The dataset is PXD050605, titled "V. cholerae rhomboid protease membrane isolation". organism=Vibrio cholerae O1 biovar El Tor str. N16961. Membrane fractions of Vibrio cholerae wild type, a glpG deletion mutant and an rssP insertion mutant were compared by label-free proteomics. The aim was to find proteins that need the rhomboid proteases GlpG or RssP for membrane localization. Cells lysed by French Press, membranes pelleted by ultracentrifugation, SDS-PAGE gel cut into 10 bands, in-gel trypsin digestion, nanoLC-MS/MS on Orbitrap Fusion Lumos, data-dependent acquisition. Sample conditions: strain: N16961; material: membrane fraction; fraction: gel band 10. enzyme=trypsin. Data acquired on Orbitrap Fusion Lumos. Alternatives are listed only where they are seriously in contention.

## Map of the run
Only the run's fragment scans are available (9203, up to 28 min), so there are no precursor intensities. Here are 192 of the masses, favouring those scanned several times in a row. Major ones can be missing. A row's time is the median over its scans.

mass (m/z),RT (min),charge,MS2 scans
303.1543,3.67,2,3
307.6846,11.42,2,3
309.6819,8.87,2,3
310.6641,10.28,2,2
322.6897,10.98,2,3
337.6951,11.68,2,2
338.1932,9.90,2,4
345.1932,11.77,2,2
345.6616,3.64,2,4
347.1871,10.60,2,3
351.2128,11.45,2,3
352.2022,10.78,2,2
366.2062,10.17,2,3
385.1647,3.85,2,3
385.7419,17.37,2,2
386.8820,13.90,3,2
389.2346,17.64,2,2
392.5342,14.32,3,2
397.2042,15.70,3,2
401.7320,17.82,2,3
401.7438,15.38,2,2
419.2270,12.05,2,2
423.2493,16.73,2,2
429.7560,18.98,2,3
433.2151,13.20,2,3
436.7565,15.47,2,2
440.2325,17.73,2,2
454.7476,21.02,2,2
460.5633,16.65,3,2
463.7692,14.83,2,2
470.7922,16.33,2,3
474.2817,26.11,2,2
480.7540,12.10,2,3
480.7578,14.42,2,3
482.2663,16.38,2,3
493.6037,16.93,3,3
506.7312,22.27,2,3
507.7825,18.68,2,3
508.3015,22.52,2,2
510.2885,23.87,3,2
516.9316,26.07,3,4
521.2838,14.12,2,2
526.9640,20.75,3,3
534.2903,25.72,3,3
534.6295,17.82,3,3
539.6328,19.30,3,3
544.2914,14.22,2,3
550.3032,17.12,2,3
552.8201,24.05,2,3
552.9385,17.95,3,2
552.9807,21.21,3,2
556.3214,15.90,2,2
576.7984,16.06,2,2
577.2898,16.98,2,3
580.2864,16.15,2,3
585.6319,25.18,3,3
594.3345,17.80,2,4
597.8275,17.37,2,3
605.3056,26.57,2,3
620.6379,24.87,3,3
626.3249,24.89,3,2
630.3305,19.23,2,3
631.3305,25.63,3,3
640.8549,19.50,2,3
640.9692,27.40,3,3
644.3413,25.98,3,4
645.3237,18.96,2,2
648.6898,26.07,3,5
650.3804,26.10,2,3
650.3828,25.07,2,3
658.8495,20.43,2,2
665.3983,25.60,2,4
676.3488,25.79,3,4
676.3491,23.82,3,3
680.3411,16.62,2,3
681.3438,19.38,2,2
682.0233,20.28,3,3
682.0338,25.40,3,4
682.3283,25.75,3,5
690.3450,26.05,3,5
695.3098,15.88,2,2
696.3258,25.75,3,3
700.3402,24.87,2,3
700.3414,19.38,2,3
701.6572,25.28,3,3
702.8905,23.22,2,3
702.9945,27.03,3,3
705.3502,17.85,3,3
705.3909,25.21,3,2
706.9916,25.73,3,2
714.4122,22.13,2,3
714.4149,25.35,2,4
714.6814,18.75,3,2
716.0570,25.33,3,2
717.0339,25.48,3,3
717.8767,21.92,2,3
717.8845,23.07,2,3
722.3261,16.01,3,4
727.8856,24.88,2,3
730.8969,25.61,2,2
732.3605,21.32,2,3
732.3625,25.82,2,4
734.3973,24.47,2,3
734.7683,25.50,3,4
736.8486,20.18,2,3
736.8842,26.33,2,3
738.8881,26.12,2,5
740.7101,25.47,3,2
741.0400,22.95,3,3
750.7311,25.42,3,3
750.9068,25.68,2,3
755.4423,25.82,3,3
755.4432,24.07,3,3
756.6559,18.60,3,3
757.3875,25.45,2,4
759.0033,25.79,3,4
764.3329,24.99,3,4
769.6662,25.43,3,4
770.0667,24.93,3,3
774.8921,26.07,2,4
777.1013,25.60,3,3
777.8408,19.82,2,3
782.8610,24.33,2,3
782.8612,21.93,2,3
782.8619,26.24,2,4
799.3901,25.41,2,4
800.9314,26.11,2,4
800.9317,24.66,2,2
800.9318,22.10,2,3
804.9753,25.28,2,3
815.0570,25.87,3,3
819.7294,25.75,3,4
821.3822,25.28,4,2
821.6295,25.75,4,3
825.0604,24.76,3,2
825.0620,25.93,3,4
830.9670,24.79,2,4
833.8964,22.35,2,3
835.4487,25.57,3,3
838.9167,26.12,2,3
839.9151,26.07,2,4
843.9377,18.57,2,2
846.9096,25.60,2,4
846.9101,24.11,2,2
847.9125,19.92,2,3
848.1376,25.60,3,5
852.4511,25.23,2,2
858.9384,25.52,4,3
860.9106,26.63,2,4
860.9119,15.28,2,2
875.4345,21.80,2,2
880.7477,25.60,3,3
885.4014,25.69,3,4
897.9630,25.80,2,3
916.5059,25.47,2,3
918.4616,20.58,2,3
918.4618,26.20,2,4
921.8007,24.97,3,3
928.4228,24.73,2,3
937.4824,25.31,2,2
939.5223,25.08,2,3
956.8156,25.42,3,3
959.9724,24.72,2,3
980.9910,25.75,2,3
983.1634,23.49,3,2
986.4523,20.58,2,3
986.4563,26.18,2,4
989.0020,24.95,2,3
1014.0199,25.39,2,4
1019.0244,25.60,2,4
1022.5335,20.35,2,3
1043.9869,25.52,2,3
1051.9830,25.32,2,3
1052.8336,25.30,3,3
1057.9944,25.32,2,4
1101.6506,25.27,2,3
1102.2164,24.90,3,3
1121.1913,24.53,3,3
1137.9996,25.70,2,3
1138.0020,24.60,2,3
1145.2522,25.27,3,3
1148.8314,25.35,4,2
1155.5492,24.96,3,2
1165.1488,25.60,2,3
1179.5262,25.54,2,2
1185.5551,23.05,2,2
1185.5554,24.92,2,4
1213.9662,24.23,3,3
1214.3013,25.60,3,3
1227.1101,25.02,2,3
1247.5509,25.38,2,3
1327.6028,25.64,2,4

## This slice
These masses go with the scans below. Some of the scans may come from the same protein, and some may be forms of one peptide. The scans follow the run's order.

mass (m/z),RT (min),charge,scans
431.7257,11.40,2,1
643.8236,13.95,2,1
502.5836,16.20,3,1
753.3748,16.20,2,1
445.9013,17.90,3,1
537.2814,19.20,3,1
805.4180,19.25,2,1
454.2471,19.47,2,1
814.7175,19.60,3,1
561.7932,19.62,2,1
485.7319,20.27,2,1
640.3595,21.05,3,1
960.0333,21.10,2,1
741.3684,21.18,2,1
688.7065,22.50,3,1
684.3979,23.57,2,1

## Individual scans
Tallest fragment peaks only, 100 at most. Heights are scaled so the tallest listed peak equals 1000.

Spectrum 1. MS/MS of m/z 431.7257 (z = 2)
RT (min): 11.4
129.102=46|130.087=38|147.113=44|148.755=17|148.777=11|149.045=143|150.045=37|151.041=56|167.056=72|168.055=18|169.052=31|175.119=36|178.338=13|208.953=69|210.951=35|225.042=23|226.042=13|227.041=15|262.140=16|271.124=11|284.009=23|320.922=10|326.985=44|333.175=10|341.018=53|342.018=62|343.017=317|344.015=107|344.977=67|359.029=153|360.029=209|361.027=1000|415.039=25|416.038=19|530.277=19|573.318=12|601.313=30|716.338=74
Sequence: MREIADK (prob. 0.55)
Protein: Serine hydroxymethyltransferase 1 (glyA1, Q9KTG1), if the peptide is right
Annotated peaks:
147.11  y1
262.14  y2
333.18  y3
530.28  b4
601.31  b5
716.34  b6
129.10  y1-H2O
130.09  y1-NH3
271.12  b2-NH3
573.32  a5

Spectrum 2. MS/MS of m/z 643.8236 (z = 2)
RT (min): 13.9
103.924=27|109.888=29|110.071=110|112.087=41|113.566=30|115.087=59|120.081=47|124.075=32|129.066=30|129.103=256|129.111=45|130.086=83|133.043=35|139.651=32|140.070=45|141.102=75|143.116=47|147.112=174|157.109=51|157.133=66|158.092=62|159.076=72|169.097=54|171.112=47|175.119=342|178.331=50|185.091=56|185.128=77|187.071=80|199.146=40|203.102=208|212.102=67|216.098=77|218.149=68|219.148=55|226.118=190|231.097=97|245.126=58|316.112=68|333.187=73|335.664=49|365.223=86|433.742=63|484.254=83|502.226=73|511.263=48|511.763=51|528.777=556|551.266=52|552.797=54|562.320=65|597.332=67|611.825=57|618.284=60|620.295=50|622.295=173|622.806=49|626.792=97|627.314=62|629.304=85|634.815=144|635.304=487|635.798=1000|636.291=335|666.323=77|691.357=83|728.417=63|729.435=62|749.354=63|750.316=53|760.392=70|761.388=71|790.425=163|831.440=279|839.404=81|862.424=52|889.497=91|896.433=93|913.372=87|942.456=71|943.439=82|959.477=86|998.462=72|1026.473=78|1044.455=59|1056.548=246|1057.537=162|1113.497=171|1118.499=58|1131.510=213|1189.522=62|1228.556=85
Sequence: TEPQAYIHEAK (prob. 0.99)
Protein: DNA adenine methylase (dam, P0C6Q8)
Annotated peaks:
147.11  y1
218.15  y2
484.25  y4
597.33  y5
760.39  y6
831.44  y7
959.48  y8
1056.55  y9
528.78  y9(2+)
231.10  b2
129.10  y1-H2O
130.09  y1-NH3
942.46  y8-NH3
203.10  a2
634.82  prec-H2O(2+)
635.30  prec-NH3(2+)
110.07  imm H

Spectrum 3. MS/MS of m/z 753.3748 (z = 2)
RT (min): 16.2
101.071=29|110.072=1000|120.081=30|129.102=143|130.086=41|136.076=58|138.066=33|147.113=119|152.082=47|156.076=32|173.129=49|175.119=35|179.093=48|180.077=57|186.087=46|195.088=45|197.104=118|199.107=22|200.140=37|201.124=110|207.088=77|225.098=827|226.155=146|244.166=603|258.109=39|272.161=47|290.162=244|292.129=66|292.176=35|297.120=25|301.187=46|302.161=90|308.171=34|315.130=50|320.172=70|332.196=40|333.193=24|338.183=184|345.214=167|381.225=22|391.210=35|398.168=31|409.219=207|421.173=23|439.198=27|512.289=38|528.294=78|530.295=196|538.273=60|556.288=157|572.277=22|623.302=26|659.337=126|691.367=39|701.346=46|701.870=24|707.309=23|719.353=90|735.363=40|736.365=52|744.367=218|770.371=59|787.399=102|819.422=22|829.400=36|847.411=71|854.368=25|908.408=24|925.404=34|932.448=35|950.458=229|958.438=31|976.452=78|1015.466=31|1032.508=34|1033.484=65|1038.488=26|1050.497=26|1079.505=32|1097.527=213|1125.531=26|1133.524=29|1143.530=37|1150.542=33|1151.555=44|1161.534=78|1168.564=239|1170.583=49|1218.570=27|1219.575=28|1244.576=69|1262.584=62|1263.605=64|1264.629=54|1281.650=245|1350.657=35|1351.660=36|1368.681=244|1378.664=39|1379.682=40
Sequence: HSLAFYQEGQTPK (prob. 0.99)
Protein: Fumarate reductase flavoprotein subunit (VC_2656, Q9KNS5)
Annotated peaks:
147.11  y1
244.17  y2
345.21  y3
530.30  y5
659.34  y6
787.40  y7
950.46  y8
1097.53  y9
1168.56  y10
1281.65  y11
1368.68  y12
225.10  b2
338.18  b3
409.22  b4
556.29  b5
719.35  b6
847.41  b7
976.45  b8
1033.48  b9
1161.53  b10
1262.58  b11
129.10  y1-H2O
130.09  y1-NH3
226.16  y2-H2O
512.29  y5-H2O
770.37  y7-NH3
932.45  y8-H2O
1264.63  y11-NH3
1351.66  y12-NH3
207.09  b2-H2O
320.17  b3-H2O
391.21  b4-H2O
538.27  b5-H2O
701.35  b6-H2O
829.40  b7-H2O
958.44  b8-H2O
1015.47  b9-H2O
1143.53  b10-H2O
1244.58  b11-H2O
197.10  a2
381.23  a4
528.29  a5
819.42  a7
744.37  prec-H2O(2+)
173.13  internal SL-CO
186.09  internal GQ
199.11  internal TP
201.12  internal SL
258.11  internal QE
272.16  internal SLA
292.13  internal YQ
297.12  internal QEG-H2O
315.13  internal QEG
332.20  internal LAF
421.17  internal YQE
439.20  internal FYQ
101.07  imm Q
110.07  imm H
120.08  imm F
136.08  imm Y

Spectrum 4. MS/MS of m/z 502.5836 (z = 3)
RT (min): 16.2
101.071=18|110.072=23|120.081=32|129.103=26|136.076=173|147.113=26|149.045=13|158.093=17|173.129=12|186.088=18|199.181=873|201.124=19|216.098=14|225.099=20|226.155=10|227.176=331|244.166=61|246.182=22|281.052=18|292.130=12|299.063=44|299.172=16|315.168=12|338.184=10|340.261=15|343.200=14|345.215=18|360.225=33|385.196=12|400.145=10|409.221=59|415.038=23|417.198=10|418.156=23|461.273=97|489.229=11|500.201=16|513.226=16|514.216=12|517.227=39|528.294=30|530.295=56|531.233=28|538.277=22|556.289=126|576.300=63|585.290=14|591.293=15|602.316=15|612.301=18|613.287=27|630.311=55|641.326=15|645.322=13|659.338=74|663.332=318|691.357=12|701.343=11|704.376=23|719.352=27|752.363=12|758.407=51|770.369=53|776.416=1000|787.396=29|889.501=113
The same neutral mass as scan 3, in a different charge state and at about the same time. The peaks in common include scan 3's b5, b6, y1, y2, y3, y5, y6 and y7.
Sequence: HSLAFYQEGQTPK (prob. 0.99)
Protein: Fumarate reductase flavoprotein subunit (VC_2656, Q9KNS5)
Annotated peaks:
147.11  y1
244.17  y2
345.22  y3
530.30  y5
659.34  y6
787.40  y7
641.33  y11(2+)
225.10  b2
338.18  b3
409.22  b4
556.29  b5
719.35  b6
129.10  y1-H2O
226.16  y2-H2O
770.37  y7-NH3
385.20  y7-H2O(2+)
538.28  b5-H2O
701.34  b6-H2O
528.29  a5
691.36  a6
101.07  imm Q
110.07  imm H
120.08  imm F
136.08  imm Y
Probable second peptide in the scan: IILSDTNVK, 2+, precursor 501.79. Ions: b2 227.18, y2 246.18, b3 340.26, y3 360.23, y4 461.27, y5 576.30, y6 663.33, y7 776.42, y8 889.50

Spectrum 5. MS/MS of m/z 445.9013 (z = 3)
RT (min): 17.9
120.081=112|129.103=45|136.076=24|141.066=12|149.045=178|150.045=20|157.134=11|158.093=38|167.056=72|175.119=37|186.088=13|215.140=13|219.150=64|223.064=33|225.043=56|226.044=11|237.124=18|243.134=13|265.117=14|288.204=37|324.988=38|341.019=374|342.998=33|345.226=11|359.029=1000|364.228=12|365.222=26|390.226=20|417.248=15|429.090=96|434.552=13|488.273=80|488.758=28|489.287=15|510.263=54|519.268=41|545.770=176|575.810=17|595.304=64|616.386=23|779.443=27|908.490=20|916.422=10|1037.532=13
Sequence: NAIEEYKAELR (prob. 0.99)
Protein: Phosphoenolpyruvate-protein phosphotransferase (VC_0965, Q9KTD7)
Annotated peaks:
175.12  y1
288.20  y2
417.25  y3
779.44  y6
390.23  y6(2+)
908.49  y7
1037.53  y8
519.27  y8(2+)
575.81  y9(2+)
186.09  b2
510.26  y8-H2O(2+)
158.09  a2
136.08  imm Y

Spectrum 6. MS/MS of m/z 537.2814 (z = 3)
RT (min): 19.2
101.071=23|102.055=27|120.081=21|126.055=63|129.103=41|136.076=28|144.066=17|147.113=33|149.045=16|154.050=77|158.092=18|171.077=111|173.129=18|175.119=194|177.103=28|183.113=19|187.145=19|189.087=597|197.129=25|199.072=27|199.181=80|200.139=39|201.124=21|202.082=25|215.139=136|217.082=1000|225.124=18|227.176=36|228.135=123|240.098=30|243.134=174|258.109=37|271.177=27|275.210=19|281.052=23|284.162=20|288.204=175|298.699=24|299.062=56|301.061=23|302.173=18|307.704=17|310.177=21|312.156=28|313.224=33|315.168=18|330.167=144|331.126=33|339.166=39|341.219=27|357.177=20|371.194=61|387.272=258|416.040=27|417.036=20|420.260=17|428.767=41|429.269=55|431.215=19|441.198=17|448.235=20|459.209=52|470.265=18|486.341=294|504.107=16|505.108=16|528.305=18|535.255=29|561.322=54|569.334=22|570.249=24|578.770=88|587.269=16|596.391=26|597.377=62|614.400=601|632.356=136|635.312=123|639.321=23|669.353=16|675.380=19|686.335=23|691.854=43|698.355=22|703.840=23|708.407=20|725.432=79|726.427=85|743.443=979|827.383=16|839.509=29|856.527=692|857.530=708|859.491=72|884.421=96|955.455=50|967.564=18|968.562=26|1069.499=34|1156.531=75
Sequence: GGLILSNAGEEMYKK (prob. 0.90)
Protein: Serine hydroxymethyltransferase 1 (glyA1, Q9KTG1)
Annotated peaks:
147.11  y1
275.21  y2
698.36  y5
884.42  y7
955.46  y8
1069.50  y9
535.26  y9(2+)
1156.53  y10
578.77  y10(2+)
635.31  y11(2+)
691.85  y12(2+)
228.14  b3
341.22  b4
129.10  y1-H2O
420.26  y3-H2O
708.41  b8-H2O
200.14  a3
313.22  a4
102.06  imm E
136.08  imm Y
Probable second peptide in the scan: SEIEQVVLR, 2+, precursor 536.80. Ions: y1 175.12, b2 217.08, y2 288.20, b3 330.17, y3 387.27, b4 459.21, y4 486.34, b5 587.27, y5 614.40, b6 686.34, y6 743.44, y7 856.53

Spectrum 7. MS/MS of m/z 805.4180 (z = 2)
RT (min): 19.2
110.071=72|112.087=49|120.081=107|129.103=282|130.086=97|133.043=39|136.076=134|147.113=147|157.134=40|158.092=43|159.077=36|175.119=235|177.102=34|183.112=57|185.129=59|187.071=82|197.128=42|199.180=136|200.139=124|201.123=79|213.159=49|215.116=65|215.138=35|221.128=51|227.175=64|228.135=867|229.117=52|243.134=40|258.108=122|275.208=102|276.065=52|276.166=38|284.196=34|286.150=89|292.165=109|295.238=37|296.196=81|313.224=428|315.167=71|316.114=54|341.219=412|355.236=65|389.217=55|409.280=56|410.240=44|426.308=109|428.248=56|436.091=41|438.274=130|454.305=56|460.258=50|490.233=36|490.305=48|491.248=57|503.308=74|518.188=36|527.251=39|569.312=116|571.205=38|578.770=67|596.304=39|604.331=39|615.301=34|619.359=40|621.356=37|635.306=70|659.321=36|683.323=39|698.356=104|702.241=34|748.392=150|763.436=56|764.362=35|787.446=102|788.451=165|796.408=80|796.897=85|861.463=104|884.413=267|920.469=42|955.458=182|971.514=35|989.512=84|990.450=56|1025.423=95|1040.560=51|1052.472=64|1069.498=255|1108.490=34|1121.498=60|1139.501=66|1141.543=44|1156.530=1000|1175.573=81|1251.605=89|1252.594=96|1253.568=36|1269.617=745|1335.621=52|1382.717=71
Same neutral mass as scan 6, at another charge and at about the same time. The peaks in common include scan 6's y2, y5, y7, y8, y9, y10, y10(2+) and y11(2+).
Sequence: GGLILSNAGEEMYKK (prob. 0.99)
Protein: Serine hydroxymethyltransferase 1 (glyA1, Q9KTG1)
Annotated peaks:
147.11  y1
275.21  y2
438.27  y3
569.31  y4
698.36  y5
884.41  y7
955.46  y8
1069.50  y9
1156.53  y10
578.77  y10(2+)
1269.62  y11
635.31  y11(2+)
748.39  y13(2+)
228.14  b3
341.22  b4
454.31  b5
1335.62  b13
129.10  y1-H2O
130.09  y1-NH3
1052.47  y9-NH3
1139.50  y10-NH3
1251.61  y11-H2O
1252.59  y11-NH3
200.14  a3
313.22  a4
426.31  a5
796.41  prec-H2O(2+)
796.90  prec-NH3(2+)
159.08  internal GE-CO
183.11  internal LS-H2O
187.07  internal GE
199.18  internal LI-CO
201.12  internal LS
227.18  internal LI
258.11  internal AGE
284.20  internal GLI
292.17  internal YK
315.17  internal LSN
316.11  internal GEE
428.25  internal ILSN
136.08  imm Y

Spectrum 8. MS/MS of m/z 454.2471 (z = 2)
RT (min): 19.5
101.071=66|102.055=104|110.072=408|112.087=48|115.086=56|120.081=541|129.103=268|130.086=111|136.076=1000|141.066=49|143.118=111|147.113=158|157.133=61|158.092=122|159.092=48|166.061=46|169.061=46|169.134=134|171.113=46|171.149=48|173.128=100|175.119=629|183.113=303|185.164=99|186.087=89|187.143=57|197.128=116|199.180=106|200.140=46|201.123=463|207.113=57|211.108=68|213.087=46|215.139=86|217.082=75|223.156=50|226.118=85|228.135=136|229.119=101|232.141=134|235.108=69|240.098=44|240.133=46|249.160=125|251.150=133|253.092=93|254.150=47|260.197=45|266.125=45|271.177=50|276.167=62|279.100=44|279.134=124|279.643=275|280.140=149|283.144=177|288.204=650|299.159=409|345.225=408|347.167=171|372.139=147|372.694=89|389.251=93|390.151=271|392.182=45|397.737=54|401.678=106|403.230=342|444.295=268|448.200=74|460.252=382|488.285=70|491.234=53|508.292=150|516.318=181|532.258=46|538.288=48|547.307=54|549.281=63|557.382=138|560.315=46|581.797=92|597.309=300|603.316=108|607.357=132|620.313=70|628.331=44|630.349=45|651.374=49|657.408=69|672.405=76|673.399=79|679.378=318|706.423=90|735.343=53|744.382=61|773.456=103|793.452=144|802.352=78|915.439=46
Sequence: EVYLDIR (prob. 0.98)
Protein: DNA adenine methylase (dam, P0C6Q8)
Annotated peaks:
175.12  y1
288.20  y2
403.23  y3
516.32  y4
679.38  y5
229.12  b2
392.18  b3
158.09  y1-NH3
271.18  y2-NH3
211.11  b2-H2O
102.06  a1
201.12  a2
112.09  imm R-NH3
136.08  imm Y
Probable second peptide in the scan: ISVVGIYR, 2+, precursor 453.77. Ions: y4 508.29, y5 607.36, y6 706.42, y7 793.45

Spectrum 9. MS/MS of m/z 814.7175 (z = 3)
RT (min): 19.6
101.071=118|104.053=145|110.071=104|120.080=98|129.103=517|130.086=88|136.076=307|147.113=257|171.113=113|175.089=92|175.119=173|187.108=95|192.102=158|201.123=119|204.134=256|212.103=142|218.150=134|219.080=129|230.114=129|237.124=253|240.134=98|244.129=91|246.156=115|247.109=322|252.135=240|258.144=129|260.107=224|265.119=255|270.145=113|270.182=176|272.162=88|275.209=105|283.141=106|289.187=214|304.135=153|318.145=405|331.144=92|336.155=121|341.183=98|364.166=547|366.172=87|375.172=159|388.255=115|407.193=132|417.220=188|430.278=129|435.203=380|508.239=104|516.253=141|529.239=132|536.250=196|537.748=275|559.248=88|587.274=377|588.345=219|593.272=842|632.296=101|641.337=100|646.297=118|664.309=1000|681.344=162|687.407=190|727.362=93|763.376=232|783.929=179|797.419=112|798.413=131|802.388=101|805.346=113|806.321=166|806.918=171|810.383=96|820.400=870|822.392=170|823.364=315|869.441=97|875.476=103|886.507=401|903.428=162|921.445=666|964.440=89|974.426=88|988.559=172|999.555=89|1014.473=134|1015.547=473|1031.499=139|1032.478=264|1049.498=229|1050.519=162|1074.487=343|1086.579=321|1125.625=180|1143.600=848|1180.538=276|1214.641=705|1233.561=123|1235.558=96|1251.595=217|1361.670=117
Sequence: no confident match

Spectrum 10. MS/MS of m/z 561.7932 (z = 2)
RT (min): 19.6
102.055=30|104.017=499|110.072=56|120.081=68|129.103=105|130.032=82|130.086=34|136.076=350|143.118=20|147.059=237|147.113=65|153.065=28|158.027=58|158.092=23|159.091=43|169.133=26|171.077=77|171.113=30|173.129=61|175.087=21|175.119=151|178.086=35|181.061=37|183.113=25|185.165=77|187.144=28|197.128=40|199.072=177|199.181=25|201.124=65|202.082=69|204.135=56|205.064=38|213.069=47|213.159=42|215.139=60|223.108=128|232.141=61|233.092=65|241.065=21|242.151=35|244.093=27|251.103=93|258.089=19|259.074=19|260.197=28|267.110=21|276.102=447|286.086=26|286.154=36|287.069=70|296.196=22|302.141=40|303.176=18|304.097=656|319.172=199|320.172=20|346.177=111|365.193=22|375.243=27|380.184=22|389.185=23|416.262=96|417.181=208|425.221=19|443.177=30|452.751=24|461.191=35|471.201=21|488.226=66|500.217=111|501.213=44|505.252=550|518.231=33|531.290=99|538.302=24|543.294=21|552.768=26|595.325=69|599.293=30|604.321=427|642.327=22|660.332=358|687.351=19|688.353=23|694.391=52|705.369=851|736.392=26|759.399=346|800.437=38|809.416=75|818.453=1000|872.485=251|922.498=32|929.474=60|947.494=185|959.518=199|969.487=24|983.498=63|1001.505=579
Sequence: YSLVEDIQR (prob. 0.99)
Protein: DNA adenine methylase (dam, P0C6Q8)
Annotated peaks:
175.12  y1
303.18  y2
416.26  y3
531.29  y4
660.33  y5
759.40  y6
872.49  y7
959.52  y8
251.10  b2
158.09  y1-NH3
286.15  y2-NH3
642.33  y5-H2O
233.09  b2-H2O
346.18  b3-H2O
223.11  a2
102.06  imm E
136.08  imm Y

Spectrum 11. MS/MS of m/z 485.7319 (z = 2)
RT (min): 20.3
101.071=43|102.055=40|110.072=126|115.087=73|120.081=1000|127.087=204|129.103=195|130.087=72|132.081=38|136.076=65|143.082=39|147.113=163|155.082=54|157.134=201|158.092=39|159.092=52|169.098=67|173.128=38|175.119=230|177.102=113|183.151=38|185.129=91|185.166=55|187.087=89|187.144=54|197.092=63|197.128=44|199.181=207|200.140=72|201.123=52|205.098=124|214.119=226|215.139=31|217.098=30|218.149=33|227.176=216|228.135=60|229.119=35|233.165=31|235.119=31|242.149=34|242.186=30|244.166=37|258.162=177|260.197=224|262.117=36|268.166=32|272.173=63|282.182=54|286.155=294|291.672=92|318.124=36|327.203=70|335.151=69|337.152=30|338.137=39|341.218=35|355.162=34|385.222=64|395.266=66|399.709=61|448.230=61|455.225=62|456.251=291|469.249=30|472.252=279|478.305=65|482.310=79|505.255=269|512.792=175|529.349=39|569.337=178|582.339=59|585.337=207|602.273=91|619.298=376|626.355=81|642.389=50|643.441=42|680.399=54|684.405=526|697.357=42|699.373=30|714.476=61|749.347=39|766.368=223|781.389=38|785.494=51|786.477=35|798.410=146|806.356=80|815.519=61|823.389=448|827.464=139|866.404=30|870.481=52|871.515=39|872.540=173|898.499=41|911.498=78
Sequence: FGFNGLC[Carbamidomethyl]R (prob. 0.99)
Protein: DNA adenine methylase (dam, P0C6Q8)
Annotated peaks:
175.12  y1
335.15  y2
448.23  y3
505.26  y4
619.30  y5
766.37  y6
823.39  y7
205.10  b2
158.09  y1-NH3
318.12  y2-NH3
602.27  y5-NH3
749.35  y6-NH3
806.36  y7-NH3
187.09  b2-H2O
177.10  a2
120.08  imm F

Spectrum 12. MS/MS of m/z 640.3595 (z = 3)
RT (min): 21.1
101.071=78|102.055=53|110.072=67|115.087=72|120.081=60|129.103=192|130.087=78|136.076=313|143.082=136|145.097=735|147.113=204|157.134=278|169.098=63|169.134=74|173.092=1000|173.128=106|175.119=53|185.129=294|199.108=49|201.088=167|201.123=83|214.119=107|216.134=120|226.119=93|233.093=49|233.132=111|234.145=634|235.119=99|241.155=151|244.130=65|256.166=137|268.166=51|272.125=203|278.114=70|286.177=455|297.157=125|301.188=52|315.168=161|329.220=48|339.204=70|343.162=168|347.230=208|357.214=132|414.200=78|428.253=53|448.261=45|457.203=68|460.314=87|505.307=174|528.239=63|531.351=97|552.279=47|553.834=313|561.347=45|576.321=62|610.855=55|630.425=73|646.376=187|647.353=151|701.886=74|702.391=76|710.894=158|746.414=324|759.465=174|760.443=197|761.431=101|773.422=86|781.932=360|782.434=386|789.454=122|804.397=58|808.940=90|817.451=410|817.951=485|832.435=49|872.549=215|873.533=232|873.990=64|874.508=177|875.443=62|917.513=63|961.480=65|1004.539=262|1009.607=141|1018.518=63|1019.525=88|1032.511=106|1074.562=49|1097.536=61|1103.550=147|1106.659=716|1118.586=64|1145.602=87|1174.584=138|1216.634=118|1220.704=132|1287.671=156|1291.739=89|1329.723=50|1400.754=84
Sequence: TAIAAAEANPHLEVALISK (prob. 0.99)
Protein: Fumarate reductase flavoprotein subunit (VC_2656, Q9KNS5)
Annotated peaks:
147.11  y1
234.15  y2
347.23  y3
460.31  y4
531.35  y5
630.43  y6
759.47  y7
872.55  y8
1009.61  y9
505.31  y9(2+)
1106.66  y10
553.83  y10(2+)
1220.70  y11
610.86  y11(2+)
1291.74  y12
646.38  y12(2+)
710.89  y13(2+)
746.41  y14(2+)
781.93  y15(2+)
817.45  y16(2+)
873.99  y17(2+)
173.09  b2
286.18  b3
357.21  b4
428.25  b5
129.10  y1-H2O
130.09  y1-NH3
216.13  y2-H2O
329.22  y3-H2O
701.89  y13-H2O(2+)
773.42  y15-NH3(2+)
808.94  y16-NH3(2+)
268.17  b3-H2O
339.20  b4-H2O
145.10  a2
115.09  internal AA-CO
143.08  internal AA
157.13  internal AI-CO
173.13  internal IS-CO
185.13  internal AI
201.09  internal AE
201.12  internal IS
214.12  internal AAA
235.12  internal PH
256.17  internal AIA
272.13  internal AAE
343.16  internal AAAE
647.35  internal PHLEVA
102.06  imm E
110.07  imm H
702.39  y13-H2O(2+) isotope
782.43  y15(2+) isotope
817.95  y16(2+) isotope

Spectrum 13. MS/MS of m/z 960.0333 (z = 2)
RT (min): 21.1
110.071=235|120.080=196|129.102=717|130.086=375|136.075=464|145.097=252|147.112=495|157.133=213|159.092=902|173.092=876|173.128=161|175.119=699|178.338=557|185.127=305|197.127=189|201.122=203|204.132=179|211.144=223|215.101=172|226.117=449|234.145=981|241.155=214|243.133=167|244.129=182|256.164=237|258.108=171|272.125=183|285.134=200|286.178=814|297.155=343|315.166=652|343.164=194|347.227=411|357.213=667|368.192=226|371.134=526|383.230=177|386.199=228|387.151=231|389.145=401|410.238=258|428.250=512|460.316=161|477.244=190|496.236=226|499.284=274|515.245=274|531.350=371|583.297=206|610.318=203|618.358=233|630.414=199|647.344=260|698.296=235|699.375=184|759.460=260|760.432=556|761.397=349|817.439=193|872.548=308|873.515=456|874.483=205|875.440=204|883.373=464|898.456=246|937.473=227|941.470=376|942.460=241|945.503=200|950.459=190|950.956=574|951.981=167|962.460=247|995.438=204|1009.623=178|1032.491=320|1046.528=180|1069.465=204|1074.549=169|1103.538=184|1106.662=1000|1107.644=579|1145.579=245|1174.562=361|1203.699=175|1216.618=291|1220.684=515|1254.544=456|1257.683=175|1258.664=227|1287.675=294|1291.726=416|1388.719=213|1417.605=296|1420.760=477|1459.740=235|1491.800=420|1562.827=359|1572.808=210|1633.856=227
Same neutral mass as scan 12, in a different charge state and at about the same time. Recurring here: that scan's y6, y7, y8, y9, y10, y11, y12 and y16(2+).
Sequence: TAIAAAEANPHLEVALISK (prob. 0.99)
Protein: Fumarate reductase flavoprotein subunit (VC_2656, Q9KNS5)
Annotated peaks:
147.11  y1
234.15  y2
347.23  y3
460.32  y4
531.35  y5
630.41  y6
759.46  y7
872.55  y8
1009.62  y9
1106.66  y10
1220.68  y11
1291.73  y12
1420.76  y13
1491.80  y14
1562.83  y15
817.44  y16(2+)
173.09  b2
286.18  b3
357.21  b4
428.25  b5
499.28  b6
699.38  b8
1388.72  b14
1459.74  b15
1572.81  b16
129.10  y1-H2O
130.09  y1-NH3
410.24  b5-H2O
610.32  b7-H2O
145.10  a2
256.16  internal AIA
272.13  internal AAE
477.24  internal PHLE
110.07  imm H

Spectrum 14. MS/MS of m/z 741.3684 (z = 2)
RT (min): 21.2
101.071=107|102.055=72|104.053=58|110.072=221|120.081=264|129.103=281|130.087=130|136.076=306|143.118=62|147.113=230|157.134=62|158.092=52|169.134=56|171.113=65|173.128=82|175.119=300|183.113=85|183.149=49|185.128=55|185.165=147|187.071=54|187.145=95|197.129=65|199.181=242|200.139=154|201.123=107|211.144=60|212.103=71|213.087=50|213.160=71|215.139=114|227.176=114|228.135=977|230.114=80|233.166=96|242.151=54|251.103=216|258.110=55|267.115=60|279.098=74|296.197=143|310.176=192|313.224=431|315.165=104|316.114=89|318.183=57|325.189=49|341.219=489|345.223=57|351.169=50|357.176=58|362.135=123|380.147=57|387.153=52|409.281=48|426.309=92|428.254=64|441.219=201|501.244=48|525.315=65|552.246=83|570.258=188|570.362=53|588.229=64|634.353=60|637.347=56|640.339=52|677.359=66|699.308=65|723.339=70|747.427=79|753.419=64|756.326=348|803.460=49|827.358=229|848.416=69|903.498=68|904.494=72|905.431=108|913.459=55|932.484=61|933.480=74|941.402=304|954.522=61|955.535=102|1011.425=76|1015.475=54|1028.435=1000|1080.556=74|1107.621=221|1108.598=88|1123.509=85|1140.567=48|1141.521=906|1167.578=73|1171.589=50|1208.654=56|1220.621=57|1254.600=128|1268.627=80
Compared with scan 7, the neutral mass is about 128.10 Da lighter. The peaks in common include scan 7's b3, b4 and y1. Moved by the same mass: scan 7's y3 to 310.18 (y2 here), y4 to 441.22 (y3 here), y5 to 570.26 (y4 here), y7 to 756.33 (y6 here), y8 to 827.36 (y7 here).
Sequence: GGLILSNAGEEMYK (prob. 0.99)
Protein: Serine hydroxymethyltransferase 1 (glyA1, Q9KTG1)
Annotated peaks:
147.11  y1
310.18  y2
441.22  y3
570.26  y4
699.31  y5
756.33  y6
827.36  y7
941.40  y8
1028.44  y9
1141.52  y10
1254.60  y11
228.14  b3
341.22  b4
129.10  y1-H2O
130.09  y1-NH3
552.25  y4-H2O
1123.51  y10-H2O
200.14  a3
313.22  a4
143.12  internal GL-CO
171.11  internal GL
173.13  internal LS-CO
183.11  internal LS-H2O
187.07  internal GE
199.18  internal LI-CO
201.12  internal LS
227.18  internal LI
258.11  internal AGE
315.17  internal LSN
316.11  internal GEE
387.15  internal AGEE
428.25  internal ILSN
102.06  imm E
104.05  imm M
136.08  imm Y

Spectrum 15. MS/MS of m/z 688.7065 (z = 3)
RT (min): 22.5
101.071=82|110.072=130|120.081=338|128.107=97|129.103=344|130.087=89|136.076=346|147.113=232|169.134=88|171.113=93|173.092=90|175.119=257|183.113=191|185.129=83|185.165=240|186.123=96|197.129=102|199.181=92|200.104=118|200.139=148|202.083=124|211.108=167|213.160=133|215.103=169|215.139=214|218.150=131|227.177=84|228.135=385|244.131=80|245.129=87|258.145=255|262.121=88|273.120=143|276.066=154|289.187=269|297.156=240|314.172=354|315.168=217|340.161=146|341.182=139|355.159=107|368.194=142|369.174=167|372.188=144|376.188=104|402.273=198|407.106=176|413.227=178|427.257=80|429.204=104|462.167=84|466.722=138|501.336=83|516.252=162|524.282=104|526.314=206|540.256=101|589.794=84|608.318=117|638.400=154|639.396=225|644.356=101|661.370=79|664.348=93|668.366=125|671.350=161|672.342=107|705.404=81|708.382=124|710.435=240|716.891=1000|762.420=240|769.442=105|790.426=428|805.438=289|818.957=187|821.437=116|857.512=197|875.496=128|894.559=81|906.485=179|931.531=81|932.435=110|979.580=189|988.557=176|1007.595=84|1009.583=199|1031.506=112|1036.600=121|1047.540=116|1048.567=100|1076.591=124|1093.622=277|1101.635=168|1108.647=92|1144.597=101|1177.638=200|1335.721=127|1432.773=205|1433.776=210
Sequence: LNSAVFPGGQGGPLMHVIAAK (prob. 0.99)
Protein: Serine hydroxymethyltransferase 1 (glyA1, Q9KTG1)
Annotated peaks:
147.11  y1
218.15  y2
289.19  y3
402.27  y4
501.34  y5
638.40  y6
769.44  y7
979.58  y9
1036.60  y10
1093.62  y11
1335.72  y14
668.37  y14(2+)
1432.77  y15
716.89  y15(2+)
790.43  y16(2+)
228.14  b2
315.17  b3
129.10  y1-H2O
130.09  y1-NH3
1076.59  y11-NH3
708.38  y15-NH3(2+)
211.11  b2-NH3
297.16  b3-H2O
368.19  b4-H2O
369.17  b4-NH3
200.14  a2
258.15  internal SAV
273.12  internal NSA
340.16  internal PGGQ
372.19  internal NSAV
101.07  imm Q
110.07  imm H
120.08  imm F
1433.78  y15 isotope
Probable second peptide in the scan: VDVLLNGDKVDALAIITHR, 3+, precursor 688.06. Ions: y1 175.12, b2 215.10, b3 314.17, y3 413.23, b4 427.26, y4 526.31, y5 639.40, y6 710.44, y8 894.56, y9 1009.58, y10 1108.65

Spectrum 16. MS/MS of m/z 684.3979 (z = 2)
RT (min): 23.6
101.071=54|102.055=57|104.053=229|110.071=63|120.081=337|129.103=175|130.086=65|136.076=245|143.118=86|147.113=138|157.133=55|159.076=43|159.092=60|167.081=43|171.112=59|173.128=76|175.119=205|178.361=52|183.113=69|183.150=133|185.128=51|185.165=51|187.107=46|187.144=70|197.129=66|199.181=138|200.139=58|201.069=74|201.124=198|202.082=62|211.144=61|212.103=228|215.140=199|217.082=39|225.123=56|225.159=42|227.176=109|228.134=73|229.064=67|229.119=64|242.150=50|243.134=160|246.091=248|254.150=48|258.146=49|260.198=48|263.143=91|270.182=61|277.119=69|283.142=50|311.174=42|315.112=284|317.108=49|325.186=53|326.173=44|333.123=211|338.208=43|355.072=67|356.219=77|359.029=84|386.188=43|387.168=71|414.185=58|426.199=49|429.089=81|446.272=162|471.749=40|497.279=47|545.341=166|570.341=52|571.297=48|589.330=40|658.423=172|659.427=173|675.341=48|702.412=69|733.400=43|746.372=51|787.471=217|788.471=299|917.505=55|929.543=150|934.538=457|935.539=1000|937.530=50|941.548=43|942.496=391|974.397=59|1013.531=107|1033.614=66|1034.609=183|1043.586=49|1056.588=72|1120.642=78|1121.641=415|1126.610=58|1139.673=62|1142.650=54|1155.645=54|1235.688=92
Sequence: DLPINLLVVESR (prob. 0.90)
Protein: cyclic-guanylate-specific phosphodiesterase (VC_1652, H9L4Q6)
Annotated peaks:
175.12  y1
589.33  y5
702.41  y6
929.54  y8
1139.67  y10
570.34  y10(2+)
229.12  b2
326.17  b3
201.12  a2
102.06  imm E
Probable second peptide in the scan: MNSVFEIVSLAR, 2+, precursor 683.36. Ions: b2 246.09, b3 333.12, y4 446.27, y5 545.34, y6 658.42, y7 787.47, y8 934.54, y10 1120.64

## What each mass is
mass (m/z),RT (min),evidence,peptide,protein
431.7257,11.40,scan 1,MREIADK (uncertain),"glyA1, if the peptide is right"
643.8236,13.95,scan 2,TEPQAYIHEAK,dam
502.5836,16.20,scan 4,HSLAFYQEGQTPK,Fumarate reductase flavoprotein subunit (Q9KNS5)
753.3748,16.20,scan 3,HSLAFYQEGQTPK,Fumarate reductase flavoprotein subunit (Q9KNS5)
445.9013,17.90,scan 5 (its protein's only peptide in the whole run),NAIEEYKAELR,Phosphoenolpyruvate-protein phosphotransferase (Q9KTD7) (rests on one peptide)
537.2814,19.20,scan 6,GGLILSNAGEEMYKK,glyA1
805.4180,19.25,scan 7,GGLILSNAGEEMYKK,glyA1
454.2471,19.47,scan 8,EVYLDIR,dam
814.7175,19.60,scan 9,unknown,-
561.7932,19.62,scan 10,YSLVEDIQR,dam
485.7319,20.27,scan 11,FGFNGLC[Carbamidomethyl]R,dam
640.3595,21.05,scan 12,TAIAAAEANPHLEVALISK,Fumarate reductase flavoprotein subunit (Q9KNS5)
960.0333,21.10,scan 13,TAIAAAEANPHLEVALISK,Fumarate reductase flavoprotein subunit (Q9KNS5)
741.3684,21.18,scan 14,GGLILSNAGEEMYK,glyA1
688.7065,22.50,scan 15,LNSAVFPGGQGGPLMHVIAAK,glyA1
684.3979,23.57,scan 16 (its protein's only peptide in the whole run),DLPINLLVVESR,cyclic-guanylate-specific phosphodiesterase (H9L4Q6) (rests on one peptide)

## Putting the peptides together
- Scans 2, 8, 10 and 11: 4 peptides of DNA adenine methylase (dam, P0C6Q8). These scans cover residues 15-23, 68-78, 89-95 and 117-124 of its 277 residues.
- Scans 3, 4, 12 and 13: 2 peptides of Fumarate reductase flavoprotein subunit (VC_2656, Q9KNS5). These scans cover residues 20-38 and 551-563 of its 602 residues.
- Scans 6, 7, 14 and 15: 3 peptides of Serine hydroxymethyltransferase 1 (glyA1, Q9KTG1). These scans cover residues 236-271 of its 416 residues. Scan 1 may belong here too.